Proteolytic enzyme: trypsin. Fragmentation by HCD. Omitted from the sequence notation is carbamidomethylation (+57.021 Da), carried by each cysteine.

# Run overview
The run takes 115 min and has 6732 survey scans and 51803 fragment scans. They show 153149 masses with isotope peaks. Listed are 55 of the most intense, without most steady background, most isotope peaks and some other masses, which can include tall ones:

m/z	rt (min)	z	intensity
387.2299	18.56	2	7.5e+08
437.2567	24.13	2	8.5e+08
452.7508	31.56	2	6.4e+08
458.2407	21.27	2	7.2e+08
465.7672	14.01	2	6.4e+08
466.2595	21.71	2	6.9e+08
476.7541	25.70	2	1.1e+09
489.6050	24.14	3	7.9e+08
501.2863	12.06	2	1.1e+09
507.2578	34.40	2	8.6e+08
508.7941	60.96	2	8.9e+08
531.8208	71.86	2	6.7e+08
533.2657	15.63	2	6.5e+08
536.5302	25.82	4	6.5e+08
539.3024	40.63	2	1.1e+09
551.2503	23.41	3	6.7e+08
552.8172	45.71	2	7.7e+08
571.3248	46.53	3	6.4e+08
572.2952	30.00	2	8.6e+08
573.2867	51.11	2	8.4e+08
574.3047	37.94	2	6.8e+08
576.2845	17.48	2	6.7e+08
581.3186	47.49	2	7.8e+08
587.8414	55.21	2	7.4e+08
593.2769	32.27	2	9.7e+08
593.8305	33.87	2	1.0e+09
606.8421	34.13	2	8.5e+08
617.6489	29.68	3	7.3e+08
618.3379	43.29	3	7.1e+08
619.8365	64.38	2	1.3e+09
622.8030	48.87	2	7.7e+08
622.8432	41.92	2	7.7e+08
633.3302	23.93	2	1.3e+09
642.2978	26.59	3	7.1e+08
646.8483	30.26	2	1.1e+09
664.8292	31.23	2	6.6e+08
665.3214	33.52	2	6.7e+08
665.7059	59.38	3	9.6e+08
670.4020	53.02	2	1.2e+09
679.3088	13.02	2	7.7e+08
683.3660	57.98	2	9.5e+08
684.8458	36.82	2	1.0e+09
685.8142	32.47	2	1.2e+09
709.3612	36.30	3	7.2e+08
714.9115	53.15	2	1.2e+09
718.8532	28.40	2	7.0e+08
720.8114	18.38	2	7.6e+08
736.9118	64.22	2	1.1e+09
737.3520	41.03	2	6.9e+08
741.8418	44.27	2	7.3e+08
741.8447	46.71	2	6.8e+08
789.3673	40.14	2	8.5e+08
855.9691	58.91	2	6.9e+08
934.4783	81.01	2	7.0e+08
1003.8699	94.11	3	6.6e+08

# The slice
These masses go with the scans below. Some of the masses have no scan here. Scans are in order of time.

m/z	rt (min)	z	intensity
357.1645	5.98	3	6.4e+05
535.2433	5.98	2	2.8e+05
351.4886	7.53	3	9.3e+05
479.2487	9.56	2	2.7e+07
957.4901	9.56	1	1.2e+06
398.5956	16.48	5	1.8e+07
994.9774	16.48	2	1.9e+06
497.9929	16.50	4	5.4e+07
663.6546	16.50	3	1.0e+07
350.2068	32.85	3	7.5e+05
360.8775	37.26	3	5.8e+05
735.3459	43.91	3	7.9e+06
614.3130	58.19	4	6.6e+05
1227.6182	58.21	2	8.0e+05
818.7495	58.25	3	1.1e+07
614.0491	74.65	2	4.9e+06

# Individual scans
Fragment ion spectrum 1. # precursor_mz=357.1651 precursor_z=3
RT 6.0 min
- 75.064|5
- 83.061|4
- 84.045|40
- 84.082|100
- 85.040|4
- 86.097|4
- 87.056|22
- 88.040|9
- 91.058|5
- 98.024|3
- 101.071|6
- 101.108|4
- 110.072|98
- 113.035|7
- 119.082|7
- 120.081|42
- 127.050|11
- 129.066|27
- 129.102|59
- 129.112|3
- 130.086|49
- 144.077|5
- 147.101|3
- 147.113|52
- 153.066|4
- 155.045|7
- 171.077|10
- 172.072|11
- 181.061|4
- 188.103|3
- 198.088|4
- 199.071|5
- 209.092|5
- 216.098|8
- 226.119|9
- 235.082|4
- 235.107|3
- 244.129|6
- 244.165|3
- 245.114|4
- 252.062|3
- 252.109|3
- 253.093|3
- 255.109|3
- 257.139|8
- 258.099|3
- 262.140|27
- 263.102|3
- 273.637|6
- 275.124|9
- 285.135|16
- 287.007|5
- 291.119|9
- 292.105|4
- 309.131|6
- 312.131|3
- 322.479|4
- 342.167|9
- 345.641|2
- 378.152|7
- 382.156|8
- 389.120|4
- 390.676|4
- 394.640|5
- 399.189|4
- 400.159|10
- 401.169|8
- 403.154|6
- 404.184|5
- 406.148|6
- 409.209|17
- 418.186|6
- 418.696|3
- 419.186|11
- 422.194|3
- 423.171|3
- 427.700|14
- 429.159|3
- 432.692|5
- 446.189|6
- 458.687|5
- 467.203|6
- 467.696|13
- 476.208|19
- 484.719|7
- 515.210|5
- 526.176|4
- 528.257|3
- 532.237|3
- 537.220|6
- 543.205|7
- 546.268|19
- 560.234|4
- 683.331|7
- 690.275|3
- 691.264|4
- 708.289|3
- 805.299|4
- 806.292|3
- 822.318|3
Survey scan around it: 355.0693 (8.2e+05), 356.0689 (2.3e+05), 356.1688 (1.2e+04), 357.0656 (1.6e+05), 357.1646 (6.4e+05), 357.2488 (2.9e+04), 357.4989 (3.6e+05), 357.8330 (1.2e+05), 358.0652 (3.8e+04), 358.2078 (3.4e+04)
Proposed sequence: TNGNHHFDK - 99%
Interpreted peaks: 84.082 -> imm(K-NH3) | 87.056 -> imm(N) | 88.040 -> imm(D) | 101.108 -> imm(K) | 110.072 -> imm(H) | 120.081 -> imm(F) | 129.102 -> y1-H2O | 130.086 -> y1-NH3 | 144.077 -> int. NG-CO | 147.113 -> y1 | 172.072 -> int. NG | 188.103 -> a2 | 198.088 -> b2-H2O | 199.071 -> b2-NH3 | 216.098 -> b2 | 235.107 -> int. FD-CO | 244.129 -> y2-H2O | 245.114 -> y2-NH3 | 252.109 -> int. NH | 255.109 -> b3-H2O | 257.139 -> int. HF-CO | 262.140 -> y2 | 263.102 -> int. FD | 273.637 -> y4^2+ | 275.124 -> int. HH | 285.135 -> int. HF | 309.131 -> int. GNH | 342.167 -> y5^2+ | 390.676 -> y6-NH3^2+ | 399.189 -> y6^2+ | 400.159 -> int. HFD | 409.209 -> y3 | 418.696 -> y7-H2O^2+ | 419.186 -> y7-NH3^2+ | 422.194 -> int. HHF | 423.171 -> int. NGNH | 427.700 -> y7^2+ | 446.189 -> int. GNHH | 476.208 -> y8-NH3^2+ | 484.719 -> y8^2+ | 528.257 -> y4-H2O | 537.220 -> int. HHFD | 546.268 -> y4 | 683.331 -> y5

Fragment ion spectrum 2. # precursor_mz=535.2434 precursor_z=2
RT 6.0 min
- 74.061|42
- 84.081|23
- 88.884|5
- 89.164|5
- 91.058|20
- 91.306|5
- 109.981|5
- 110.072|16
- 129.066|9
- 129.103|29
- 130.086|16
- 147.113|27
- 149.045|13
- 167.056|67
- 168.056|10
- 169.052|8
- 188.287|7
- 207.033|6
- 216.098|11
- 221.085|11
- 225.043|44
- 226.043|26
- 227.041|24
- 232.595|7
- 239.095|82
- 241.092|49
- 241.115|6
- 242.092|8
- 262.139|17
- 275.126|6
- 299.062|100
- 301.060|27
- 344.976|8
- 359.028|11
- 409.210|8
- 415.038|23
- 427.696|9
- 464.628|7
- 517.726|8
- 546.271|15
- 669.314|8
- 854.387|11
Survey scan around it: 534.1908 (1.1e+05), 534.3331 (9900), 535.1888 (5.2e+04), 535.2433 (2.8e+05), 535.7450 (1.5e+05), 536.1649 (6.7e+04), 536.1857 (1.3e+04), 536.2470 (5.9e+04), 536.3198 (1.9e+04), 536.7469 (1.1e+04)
The same neutral mass as scan 1, at another charge and at about the same time. Recurring here: scan 1's b2, y1, y2, y3, y4 and y7^2+.
Proposed sequence: TNGNHHFDK - 99%
Interpreted peaks: 74.061 -> a1 | 84.081 -> imm(K-NH3) | 110.072 -> imm(H) | 129.103 -> y1-H2O | 130.086 -> y1-NH3 | 147.113 -> y1 | 216.098 -> b2 | 262.139 -> y2 | 409.210 -> y3 | 427.696 -> y7^2+ | 546.271 -> y4 | 854.387 -> y7

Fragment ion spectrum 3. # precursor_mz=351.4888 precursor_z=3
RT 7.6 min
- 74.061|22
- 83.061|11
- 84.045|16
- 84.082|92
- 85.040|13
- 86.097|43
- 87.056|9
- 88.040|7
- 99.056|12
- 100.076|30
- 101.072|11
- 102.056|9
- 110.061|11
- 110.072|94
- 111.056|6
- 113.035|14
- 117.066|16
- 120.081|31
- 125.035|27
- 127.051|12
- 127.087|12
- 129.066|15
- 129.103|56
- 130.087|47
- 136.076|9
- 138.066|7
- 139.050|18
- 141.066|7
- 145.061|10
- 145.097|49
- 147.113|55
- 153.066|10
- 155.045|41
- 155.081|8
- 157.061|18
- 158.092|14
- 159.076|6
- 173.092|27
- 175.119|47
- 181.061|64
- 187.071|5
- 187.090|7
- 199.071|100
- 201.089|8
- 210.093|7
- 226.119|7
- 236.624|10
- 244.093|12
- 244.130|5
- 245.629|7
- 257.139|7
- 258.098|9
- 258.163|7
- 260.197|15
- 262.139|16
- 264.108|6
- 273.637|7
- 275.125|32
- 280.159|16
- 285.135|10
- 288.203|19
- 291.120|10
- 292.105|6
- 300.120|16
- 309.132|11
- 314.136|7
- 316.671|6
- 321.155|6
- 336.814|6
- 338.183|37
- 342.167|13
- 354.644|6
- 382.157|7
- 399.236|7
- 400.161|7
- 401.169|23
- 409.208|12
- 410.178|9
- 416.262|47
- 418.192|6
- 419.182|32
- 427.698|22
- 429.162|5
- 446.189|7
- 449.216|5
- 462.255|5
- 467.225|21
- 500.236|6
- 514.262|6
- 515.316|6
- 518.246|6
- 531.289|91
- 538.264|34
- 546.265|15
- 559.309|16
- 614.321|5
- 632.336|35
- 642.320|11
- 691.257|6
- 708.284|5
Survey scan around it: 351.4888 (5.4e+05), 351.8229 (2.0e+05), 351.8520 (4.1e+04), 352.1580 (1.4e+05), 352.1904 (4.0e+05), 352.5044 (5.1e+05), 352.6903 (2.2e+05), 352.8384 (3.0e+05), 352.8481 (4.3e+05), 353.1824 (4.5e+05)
Against scan 2, the neutral mass is about 17.03 Da lighter. Recurring here: that scan's y1, y2, y3, y4 and y7^2+. Shifted by that mass: scan 2's b2 to 199.071.
Proposed sequence: TN[Ammonia-loss]GNHHFDK - 70%
Interpreted peaks: 74.061 -> y1^2+ | 84.082 -> imm(K-NH3) | 87.056 -> imm(N) | 88.040 -> imm(D) | 110.072 -> imm(H) | 120.081 -> imm(F) | 129.103 -> y1-H2O | 130.087 -> y1-NH3 | 147.113 -> y1 | 181.061 -> b2-H2O | 199.071 -> b2 | 244.130 -> y2-H2O | 262.139 -> y2 | 273.637 -> y4^2+ | 309.132 -> int. GNH | 342.167 -> y5^2+ | 400.161 -> int. HFD | 409.208 -> y3 | 419.182 -> y7-NH3^2+ | 427.698 -> y7^2+ | 446.189 -> int. GNHH | 546.265 -> y4

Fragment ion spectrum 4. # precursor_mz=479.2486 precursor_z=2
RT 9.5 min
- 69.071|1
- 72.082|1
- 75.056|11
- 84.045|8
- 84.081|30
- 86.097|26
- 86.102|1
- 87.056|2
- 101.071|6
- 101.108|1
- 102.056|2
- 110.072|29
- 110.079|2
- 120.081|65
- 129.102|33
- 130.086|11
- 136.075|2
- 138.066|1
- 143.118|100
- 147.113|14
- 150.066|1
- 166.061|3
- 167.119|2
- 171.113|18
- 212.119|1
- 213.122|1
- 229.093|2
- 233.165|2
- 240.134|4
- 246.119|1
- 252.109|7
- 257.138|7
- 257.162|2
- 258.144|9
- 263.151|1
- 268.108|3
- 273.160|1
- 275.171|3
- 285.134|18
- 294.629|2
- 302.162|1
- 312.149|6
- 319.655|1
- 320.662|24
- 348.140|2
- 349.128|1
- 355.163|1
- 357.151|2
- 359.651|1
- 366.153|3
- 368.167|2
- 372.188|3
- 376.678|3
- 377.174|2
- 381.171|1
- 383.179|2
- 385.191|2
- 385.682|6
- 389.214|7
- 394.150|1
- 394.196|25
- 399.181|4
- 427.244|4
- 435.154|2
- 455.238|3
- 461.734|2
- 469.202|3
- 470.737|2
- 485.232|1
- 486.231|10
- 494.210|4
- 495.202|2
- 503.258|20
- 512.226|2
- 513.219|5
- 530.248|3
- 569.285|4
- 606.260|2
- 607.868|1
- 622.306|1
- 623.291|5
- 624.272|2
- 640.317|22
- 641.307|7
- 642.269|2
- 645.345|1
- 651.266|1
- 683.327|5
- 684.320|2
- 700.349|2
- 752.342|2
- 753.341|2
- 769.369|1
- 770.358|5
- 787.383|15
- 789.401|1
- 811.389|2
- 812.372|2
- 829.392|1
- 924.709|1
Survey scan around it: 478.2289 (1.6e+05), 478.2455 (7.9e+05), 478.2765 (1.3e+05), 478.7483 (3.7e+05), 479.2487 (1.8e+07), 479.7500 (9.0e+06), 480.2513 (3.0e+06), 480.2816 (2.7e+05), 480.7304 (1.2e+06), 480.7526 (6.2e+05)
Proposed sequence: GIFHNNQK - 99%
Interpreted peaks: 84.045 -> imm(Q-NH3) | 84.081 -> imm(K-NH3) | 86.097 -> imm(L/I) | 87.056 -> imm(N) | 101.071 -> imm(Q) | 101.108 -> imm(K) | 110.072 -> imm(H) | 120.081 -> imm(F) | 129.102 -> y1-H2O | 130.086 -> y1-NH3 | 143.118 -> a2 | 147.113 -> y1 | 171.113 -> b2 | 229.093 -> int. NN | 252.109 -> int. HN | 257.138 -> int. FH-CO | 257.162 -> y2-H2O | 258.144 -> y2-NH3 | 275.171 -> y2 | 285.134 -> int. FH | 312.149 -> y5-NH3^2+ | 320.662 -> y5^2+ | 357.151 -> int. NNQ | 366.153 -> int. HNN | 372.188 -> y3-NH3 | 385.682 -> y6-NH3^2+ | 389.214 -> y3 | 394.196 -> y6^2+ | 427.244 -> a4 | 455.238 -> b4 | 470.737 -> precursor-NH3^2+ | 486.231 -> y4-NH3 | 494.210 -> int. HNNQ | 503.258 -> y4 | 513.219 -> int. FHNN | 569.285 -> b5 | 623.291 -> y5-NH3 | 640.317 -> y5 | 683.327 -> b6 | 770.358 -> y6-NH3 | 787.383 -> y6 | 811.389 -> b7

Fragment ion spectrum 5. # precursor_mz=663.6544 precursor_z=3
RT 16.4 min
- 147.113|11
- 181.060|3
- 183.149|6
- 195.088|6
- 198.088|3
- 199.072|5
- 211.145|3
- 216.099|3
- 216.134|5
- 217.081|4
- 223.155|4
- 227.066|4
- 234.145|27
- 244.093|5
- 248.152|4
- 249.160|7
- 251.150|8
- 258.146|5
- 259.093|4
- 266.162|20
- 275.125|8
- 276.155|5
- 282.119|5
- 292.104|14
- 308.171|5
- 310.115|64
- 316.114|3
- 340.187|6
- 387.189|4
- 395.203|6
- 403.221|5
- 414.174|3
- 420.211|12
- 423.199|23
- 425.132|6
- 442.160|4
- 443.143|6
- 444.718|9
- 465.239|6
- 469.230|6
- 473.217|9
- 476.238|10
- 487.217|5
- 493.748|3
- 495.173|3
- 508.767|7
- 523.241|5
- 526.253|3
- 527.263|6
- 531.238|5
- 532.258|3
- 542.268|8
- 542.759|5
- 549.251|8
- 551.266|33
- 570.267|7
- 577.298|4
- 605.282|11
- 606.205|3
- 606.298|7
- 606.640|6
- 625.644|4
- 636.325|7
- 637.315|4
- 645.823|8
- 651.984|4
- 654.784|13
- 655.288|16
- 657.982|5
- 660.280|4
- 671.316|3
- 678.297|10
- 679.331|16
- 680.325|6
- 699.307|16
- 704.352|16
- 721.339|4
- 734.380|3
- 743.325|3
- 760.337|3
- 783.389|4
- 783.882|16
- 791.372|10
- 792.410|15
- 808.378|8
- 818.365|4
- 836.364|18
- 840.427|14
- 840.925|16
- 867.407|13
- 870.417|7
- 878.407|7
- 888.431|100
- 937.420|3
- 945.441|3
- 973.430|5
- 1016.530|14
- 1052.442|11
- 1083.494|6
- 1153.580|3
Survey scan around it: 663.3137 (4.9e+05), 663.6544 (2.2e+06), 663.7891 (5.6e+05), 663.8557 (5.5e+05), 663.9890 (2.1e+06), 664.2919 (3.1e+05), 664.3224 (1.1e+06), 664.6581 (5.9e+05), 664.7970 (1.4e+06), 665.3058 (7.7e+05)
Proposed sequence: DGHLFEHHKPLEEGESK - 99%
Interpreted peaks: 147.113 -> y1 | 183.149 -> int. PL-CO | 195.088 -> int. GH | 199.072 -> int. ES-H2O | 211.145 -> int. PL | 216.134 -> y2-H2O | 217.081 -> int. ES | 223.155 -> int. HL-CO | 234.145 -> y2 | 251.150 -> int. HL | 259.093 -> int. EE | 266.162 -> int. HK | 275.125 -> y5^2+ | 282.119 -> a3 | 292.104 -> b3-H2O | 308.171 -> int. GHL | 310.115 -> b3 | 316.114 -> int. EEG | 340.187 -> int. PLE | 387.189 -> y7-H2O^2+ | 395.203 -> a4 | 403.221 -> int. HHK | 414.174 -> int. FEH | 420.211 -> y4 | 423.199 -> b4 | 444.718 -> y8^2+ | 469.230 -> int. PLEE | 487.217 -> b8^2+ | 508.767 -> y9^2+ | 526.253 -> int. PLEEG | 527.263 -> int. HLFE | 531.238 -> y5-H2O | 542.268 -> b9-H2O^2+ | 542.759 -> b9-NH3^2+ | 549.251 -> y5 | 551.266 -> b9^2+ | 570.267 -> b5 | 577.298 -> y10^2+ | 637.315 -> y11-NH3^2+ | 645.823 -> y11^2+ | 657.982 -> precursor-NH3^3+ | 660.280 -> y6-H2O | 671.316 -> a6 | 678.297 -> y6 | 699.307 -> b6 | 783.882 -> y13^2+ | 791.372 -> y7 | 808.378 -> a7 | 818.365 -> b7-H2O | 836.364 -> b7 | 840.427 -> y14^2+ | 840.925 -> y14^2+ 13C | 870.417 -> y8-H2O | 878.407 -> b15^2+ | 888.431 -> y8 | 973.430 -> b8 | 1016.530 -> y9 | 1083.494 -> b9-H2O | 1153.580 -> y10

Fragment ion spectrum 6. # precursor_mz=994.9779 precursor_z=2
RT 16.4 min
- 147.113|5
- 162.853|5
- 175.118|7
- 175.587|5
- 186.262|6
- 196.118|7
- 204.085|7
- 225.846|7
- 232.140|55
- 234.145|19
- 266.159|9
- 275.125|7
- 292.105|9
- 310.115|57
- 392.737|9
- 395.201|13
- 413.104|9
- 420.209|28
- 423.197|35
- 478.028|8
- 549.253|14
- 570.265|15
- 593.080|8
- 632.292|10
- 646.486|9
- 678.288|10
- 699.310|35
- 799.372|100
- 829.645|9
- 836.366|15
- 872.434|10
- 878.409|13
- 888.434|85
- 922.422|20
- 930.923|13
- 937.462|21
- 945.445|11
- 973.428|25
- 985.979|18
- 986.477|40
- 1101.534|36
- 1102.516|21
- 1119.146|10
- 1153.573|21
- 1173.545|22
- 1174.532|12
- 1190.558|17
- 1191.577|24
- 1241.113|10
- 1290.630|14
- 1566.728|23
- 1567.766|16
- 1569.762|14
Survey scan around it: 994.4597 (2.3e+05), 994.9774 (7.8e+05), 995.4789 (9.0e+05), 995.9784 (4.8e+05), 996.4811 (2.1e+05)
The same neutral mass as scan 5, in a different charge state and at about the same time. Recurring here: scan 5's b15^2+, y1, y2, y4, y5, y6, y8 and y10.
Proposed sequence: DGHLFEHHKPLEEGESK - 99%
Interpreted peaks: 147.113 -> y1 | 234.145 -> y2 | 266.159 -> int. HK | 275.125 -> int. HH | 292.105 -> b3-H2O | 310.115 -> b3 | 395.201 -> a4 | 420.209 -> y4 | 423.197 -> b4 | 549.253 -> y5 | 570.265 -> b5 | 678.288 -> y6 | 699.310 -> b6 | 836.366 -> b7 | 878.409 -> b15^2+ | 888.434 -> y8 | 937.462 -> y16^2+ | 973.428 -> b8 | 985.979 -> precursor-H2O^2+ | 986.477 -> precursor-NH3^2+ | 1101.534 -> b9 | 1153.573 -> y10 | 1290.630 -> y11 | 1566.728 -> y13 | 1569.762 -> b13

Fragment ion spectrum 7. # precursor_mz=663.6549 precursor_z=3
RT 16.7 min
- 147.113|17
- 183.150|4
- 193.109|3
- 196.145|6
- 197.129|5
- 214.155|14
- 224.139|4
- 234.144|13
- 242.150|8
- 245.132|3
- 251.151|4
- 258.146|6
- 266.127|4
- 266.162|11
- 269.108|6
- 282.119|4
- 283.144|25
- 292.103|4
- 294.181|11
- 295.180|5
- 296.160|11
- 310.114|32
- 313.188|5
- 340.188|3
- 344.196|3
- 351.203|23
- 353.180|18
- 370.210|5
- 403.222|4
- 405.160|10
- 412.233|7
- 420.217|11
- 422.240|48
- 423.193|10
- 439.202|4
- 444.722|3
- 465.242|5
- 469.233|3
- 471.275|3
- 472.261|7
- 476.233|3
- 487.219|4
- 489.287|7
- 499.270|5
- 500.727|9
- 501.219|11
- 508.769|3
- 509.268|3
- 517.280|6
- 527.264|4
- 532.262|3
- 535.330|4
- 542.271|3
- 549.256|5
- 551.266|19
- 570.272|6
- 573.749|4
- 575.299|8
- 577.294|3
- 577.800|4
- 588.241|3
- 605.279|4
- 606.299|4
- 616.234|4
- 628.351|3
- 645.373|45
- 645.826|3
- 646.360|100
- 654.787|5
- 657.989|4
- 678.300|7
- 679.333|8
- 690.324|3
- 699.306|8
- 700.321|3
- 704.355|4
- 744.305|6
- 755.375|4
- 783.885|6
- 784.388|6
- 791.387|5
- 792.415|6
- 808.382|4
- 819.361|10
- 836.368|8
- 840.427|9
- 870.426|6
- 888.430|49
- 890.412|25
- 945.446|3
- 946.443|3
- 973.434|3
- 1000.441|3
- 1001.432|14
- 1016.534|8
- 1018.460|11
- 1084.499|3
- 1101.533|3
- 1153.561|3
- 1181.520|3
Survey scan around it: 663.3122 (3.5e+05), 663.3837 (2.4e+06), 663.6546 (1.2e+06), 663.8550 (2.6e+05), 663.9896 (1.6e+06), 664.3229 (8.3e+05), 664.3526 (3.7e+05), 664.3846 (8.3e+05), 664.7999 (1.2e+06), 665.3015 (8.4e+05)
Same precursor as scan 5 and at about the same time. Recurring here: that scan's y8, y8^2+, y9, y9^2+, y10^2+, y11^2+, y13^2+ and y14^2+.
Proposed sequence: DGHLFEHHKPLEEGESK - 99%
Interpreted peaks: 147.113 -> y1 | 234.144 -> y2 | 266.127 -> y5-H2O^2+ | 282.119 -> a3 | 292.103 -> b3-H2O | 310.114 -> b3 | 340.188 -> int. PLE | 403.222 -> int. HHK | 423.193 -> b4 | 444.722 -> y8^2+ | 469.233 -> int. PLEE | 487.219 -> b8^2+ | 508.769 -> y9^2+ | 509.268 -> y9^2+ 13C | 527.264 -> int. HLFE | 532.262 -> int. EHHK | 542.271 -> a5 | 549.256 -> y5 | 551.266 -> b9^2+ | 570.272 -> b5 | 577.294 -> y10^2+ | 577.800 -> y10^2+ 13C | 645.826 -> y11^2+ | 657.989 -> precursor-NH3^3+ | 678.300 -> y6 | 699.306 -> b6 | 783.885 -> y13^2+ | 784.388 -> y13^2+ 13C | 791.387 -> y7 | 808.382 -> a7 | 836.368 -> b7 | 840.427 -> y14^2+ | 870.426 -> y8-H2O | 888.430 -> y8 | 973.434 -> b8 | 1016.534 -> y9 | 1084.499 -> b9-NH3 | 1101.533 -> b9

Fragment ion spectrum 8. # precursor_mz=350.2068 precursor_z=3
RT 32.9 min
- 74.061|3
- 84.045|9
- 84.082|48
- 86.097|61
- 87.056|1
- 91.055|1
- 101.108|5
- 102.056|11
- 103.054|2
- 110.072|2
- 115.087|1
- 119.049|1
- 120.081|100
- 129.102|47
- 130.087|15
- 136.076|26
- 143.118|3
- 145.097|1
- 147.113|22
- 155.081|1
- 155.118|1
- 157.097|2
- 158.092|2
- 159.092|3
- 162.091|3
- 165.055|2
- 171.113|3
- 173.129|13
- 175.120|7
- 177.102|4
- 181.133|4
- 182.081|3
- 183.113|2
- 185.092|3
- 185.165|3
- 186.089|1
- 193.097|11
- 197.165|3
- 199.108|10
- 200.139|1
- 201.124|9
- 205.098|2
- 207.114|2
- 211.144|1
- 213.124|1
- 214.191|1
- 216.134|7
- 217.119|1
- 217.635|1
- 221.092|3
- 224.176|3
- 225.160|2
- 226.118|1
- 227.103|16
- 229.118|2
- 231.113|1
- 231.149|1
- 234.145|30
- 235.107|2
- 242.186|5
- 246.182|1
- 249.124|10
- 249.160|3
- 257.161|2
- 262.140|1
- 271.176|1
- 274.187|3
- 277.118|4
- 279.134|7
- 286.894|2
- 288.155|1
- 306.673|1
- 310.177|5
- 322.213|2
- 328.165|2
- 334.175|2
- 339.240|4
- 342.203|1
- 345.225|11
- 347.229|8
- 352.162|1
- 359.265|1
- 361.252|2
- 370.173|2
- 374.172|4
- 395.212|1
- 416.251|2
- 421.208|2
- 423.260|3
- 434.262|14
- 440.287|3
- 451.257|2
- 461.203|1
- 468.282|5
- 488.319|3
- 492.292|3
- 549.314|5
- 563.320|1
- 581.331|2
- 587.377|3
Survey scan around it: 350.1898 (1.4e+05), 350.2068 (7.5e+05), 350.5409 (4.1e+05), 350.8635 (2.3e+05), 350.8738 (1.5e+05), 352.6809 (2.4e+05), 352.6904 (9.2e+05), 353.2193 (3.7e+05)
Proposed sequence: KIPEFSLSK - 99%
Interpreted peaks: 74.061 -> y1^2+ | 84.045 -> imm(E-H2O) | 84.082 -> imm(K-NH3) | 86.097 -> imm(L/I) | 101.108 -> a1 | 102.056 -> imm(E) | 120.081 -> imm(F) | 129.102 -> y1-H2O | 130.087 -> y1-NH3 | 147.113 -> y1 | 173.129 -> int. SL-CO | 183.113 -> int. SL-H2O | 199.108 -> int. PE-CO | 201.124 -> int. SL | 207.114 -> int. FS-CO | 211.144 -> int. IP | 214.191 -> a2 | 216.134 -> y2-H2O | 217.119 -> y2-NH3 | 217.635 -> y4^2+ | 224.176 -> b2-H2O | 225.160 -> b2-NH3 | 227.103 -> int. PE | 234.145 -> y2 | 235.107 -> int. FS | 242.186 -> b2 | 249.124 -> int. EF-CO | 277.118 -> int. EF | 288.155 -> int. SLS | 322.213 -> b3-NH3 | 339.240 -> b3 | 347.229 -> y3 | 374.172 -> int. PEF | 395.212 -> y7-H2O^2+ | 416.251 -> y4-H2O | 434.262 -> y4 | 440.287 -> a4 | 451.257 -> b4-NH3 | 461.203 -> int. PEFS | 468.282 -> b4 | 563.320 -> y5-H2O | 581.331 -> y5

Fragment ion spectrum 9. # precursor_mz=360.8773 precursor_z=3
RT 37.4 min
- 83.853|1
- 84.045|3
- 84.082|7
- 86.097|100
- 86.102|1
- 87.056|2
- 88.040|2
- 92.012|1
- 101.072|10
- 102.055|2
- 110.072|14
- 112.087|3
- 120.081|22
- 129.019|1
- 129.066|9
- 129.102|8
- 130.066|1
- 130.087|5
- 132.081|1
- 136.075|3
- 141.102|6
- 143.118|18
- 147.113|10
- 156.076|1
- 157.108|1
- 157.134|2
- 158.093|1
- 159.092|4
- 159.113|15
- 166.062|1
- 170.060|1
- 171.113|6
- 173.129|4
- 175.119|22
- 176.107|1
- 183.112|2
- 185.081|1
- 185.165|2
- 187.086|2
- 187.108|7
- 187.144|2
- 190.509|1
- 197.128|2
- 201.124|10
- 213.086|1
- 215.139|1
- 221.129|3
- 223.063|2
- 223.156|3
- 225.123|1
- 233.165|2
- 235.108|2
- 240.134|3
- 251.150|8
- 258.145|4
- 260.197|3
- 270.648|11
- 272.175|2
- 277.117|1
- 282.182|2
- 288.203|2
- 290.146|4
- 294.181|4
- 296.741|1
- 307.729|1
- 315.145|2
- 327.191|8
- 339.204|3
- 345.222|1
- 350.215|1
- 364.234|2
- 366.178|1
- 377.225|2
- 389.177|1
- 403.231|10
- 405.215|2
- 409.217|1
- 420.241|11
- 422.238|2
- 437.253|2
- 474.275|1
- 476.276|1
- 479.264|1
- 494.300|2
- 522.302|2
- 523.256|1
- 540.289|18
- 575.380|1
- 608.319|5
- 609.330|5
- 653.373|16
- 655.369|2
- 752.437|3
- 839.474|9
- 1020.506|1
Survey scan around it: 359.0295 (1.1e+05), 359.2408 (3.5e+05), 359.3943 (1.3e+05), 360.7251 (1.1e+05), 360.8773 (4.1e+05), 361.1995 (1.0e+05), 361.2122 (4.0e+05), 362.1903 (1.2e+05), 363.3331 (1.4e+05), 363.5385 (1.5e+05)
Proposed sequence: AGLSVLHLDR - 99%
Interpreted peaks: 86.097 -> imm(L/I) | 88.040 -> imm(D) | 101.072 -> a2 | 110.072 -> imm(H) | 112.087 -> imm(R-NH3) | 129.066 -> b2 | 143.118 -> int. GL-CO | 157.108 -> y1-H2O | 158.093 -> y1-NH3 | 159.113 -> int. SV-CO | 171.113 -> int. GL | 173.129 -> int. LS-CO | 175.119 -> y1 | 183.112 -> int. LS-H2O | 187.108 -> int. SV | 201.124 -> int. LS | 223.156 -> int. LH-CO | 240.134 -> int. GLS-H2O | 251.150 -> int. LH | 258.145 -> int. GLS | 270.648 -> y4^2+ | 290.146 -> y2 | 327.191 -> y5^2+ | 364.234 -> int. LHL | 366.178 -> int. HLD | 403.231 -> y3 | 420.241 -> y7^2+ | 437.253 -> int. SVLH | 479.264 -> int. LHLD | 540.289 -> y4 | 653.373 -> y5 | 752.437 -> y6 | 839.474 -> y7

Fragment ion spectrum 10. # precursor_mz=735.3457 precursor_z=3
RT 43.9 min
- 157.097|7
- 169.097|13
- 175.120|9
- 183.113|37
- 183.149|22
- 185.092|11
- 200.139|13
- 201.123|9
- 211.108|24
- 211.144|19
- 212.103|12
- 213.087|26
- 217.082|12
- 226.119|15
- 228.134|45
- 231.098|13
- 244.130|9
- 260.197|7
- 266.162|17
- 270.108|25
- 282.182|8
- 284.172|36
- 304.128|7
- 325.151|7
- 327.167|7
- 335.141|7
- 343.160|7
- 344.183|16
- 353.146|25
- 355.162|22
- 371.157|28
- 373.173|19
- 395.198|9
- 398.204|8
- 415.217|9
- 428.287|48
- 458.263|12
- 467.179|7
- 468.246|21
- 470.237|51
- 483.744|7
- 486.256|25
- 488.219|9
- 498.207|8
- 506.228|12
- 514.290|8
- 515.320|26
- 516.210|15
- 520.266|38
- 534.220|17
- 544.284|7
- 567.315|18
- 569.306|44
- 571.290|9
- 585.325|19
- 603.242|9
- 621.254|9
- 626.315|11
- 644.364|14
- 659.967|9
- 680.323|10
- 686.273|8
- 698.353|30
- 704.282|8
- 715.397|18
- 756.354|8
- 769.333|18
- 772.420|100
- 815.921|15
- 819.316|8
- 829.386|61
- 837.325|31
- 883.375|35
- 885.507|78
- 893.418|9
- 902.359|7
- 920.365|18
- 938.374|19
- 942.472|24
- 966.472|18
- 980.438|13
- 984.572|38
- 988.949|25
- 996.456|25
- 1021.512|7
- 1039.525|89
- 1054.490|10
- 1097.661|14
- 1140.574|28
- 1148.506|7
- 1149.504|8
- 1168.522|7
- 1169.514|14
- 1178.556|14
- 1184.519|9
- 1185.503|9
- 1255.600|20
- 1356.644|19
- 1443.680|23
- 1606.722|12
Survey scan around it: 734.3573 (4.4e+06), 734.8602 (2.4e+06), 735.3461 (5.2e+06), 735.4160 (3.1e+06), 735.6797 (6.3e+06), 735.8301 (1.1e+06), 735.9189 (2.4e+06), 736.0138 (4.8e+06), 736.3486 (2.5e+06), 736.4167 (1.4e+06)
Proposed sequence: INPDGTYSTDTPLMEVGEHK - 99%
Interpreted peaks: 200.139 -> a2 | 211.108 -> b2-NH3 | 228.134 -> b2 | 266.162 -> y2-H2O | 270.108 -> int. PDG | 284.172 -> y2 | 371.157 -> int. PDGT | 467.179 -> int. YSTD | 470.237 -> y4 | 520.266 -> y9^2+ | 534.220 -> int. PDGTY | 569.306 -> y5 | 621.254 -> int. PDGTYS | 698.353 -> y6 | 829.386 -> y7 | 942.472 -> y8 | 980.438 -> y18-NH3^2+ | 988.949 -> y18^2+ | 1021.512 -> y9-H2O | 1039.525 -> y9 | 1140.574 -> y10 | 1255.600 -> y11 | 1356.644 -> y12 | 1443.680 -> y13

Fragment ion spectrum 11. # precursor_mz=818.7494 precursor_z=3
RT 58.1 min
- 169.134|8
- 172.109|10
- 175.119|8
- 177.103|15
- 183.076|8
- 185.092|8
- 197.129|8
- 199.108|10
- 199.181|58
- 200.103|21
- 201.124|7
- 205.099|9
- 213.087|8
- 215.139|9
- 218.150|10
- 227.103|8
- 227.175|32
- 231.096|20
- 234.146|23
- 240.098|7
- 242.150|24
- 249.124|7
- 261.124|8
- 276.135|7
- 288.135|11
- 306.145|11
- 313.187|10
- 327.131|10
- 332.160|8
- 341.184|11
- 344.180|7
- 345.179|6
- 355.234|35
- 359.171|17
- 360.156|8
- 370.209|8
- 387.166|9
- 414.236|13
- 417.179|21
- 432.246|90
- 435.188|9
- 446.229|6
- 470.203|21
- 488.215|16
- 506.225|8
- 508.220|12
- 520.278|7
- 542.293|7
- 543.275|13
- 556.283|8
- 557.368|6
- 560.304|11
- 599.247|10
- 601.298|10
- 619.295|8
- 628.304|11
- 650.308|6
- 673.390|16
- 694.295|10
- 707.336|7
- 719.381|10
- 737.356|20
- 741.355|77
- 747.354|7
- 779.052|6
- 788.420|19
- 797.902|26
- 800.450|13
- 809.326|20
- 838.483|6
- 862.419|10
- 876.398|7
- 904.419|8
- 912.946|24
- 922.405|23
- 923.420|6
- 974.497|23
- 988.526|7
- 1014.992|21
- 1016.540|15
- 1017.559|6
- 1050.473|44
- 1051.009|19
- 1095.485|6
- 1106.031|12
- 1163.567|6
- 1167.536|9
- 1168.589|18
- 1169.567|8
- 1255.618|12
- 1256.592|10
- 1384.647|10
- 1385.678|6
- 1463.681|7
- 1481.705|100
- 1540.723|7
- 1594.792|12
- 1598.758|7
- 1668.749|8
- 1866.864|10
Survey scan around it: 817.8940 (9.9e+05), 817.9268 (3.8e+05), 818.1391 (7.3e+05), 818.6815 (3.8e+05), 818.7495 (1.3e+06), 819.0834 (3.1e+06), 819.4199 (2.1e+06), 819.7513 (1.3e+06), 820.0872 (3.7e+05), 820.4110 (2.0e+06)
Proposed sequence: LLQAGFTELPESGHWDIQPTSK - 99%
Interpreted peaks: 172.109 -> int. QA-CO | 177.103 -> int. GF-CO | 199.108 -> int. PT | 199.181 -> a2 | 200.103 -> int. QA | 205.099 -> int. GF | 227.103 -> int. PE | 227.175 -> b2 | 234.146 -> y2 | 242.150 -> int. LQ | 249.124 -> int. FT | 276.135 -> int. AGF | 288.135 -> int. GFT-H2O | 306.145 -> int. GFT | 313.187 -> int. LQA | 344.180 -> int. TEL | 355.234 -> b3 | 370.209 -> int. LQAG | 414.236 -> y4-H2O | 432.246 -> y4 | 435.188 -> int. GFTE | 508.220 -> int. PESGH | 542.293 -> y5-H2O | 543.275 -> y5-NH3 | 556.283 -> y9^2+ | 560.304 -> y5 | 619.295 -> y11-H2O^2+ | 628.304 -> y11^2+ | 673.390 -> y6 | 694.295 -> int. PESGHW | 741.355 -> y13^2+ | 788.420 -> y7 | 797.902 -> y14^2+ | 862.419 -> y15^2+ | 904.419 -> y16-NH3^2+ | 912.946 -> y16^2+ | 974.497 -> y8 | 1014.992 -> y18^2+ | 1106.031 -> y20-NH3^2+ | 1168.589 -> y10 | 1255.618 -> y11 | 1384.647 -> y12 | 1463.681 -> y13-H2O | 1481.705 -> y13 | 1594.792 -> y14

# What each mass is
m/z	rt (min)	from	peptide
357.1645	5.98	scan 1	TNGNHHFDK
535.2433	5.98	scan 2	TNGNHHFDK
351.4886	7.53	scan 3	TN[Ammonia-loss]GNHHFDK (uncertain)
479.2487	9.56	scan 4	GIFHNNQK
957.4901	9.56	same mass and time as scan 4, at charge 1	GIFHNNQK
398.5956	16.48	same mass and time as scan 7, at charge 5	DGHLFEHHKPLEEGESK
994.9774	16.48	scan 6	DGHLFEHHKPLEEGESK
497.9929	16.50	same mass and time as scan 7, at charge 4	DGHLFEHHKPLEEGESK
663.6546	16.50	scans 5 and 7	DGHLFEHHKPLEEGESK
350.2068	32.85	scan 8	KIPEFSLSK
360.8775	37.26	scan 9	AGLSVLHLDR
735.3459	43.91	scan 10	INPDGTYSTDTPLMEVGEHK
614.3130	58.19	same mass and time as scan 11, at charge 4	LLQAGFTELPESGHWDIQPTSK
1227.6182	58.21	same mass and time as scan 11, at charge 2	LLQAGFTELPESGHWDIQPTSK
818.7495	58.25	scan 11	LLQAGFTELPESGHWDIQPTSK
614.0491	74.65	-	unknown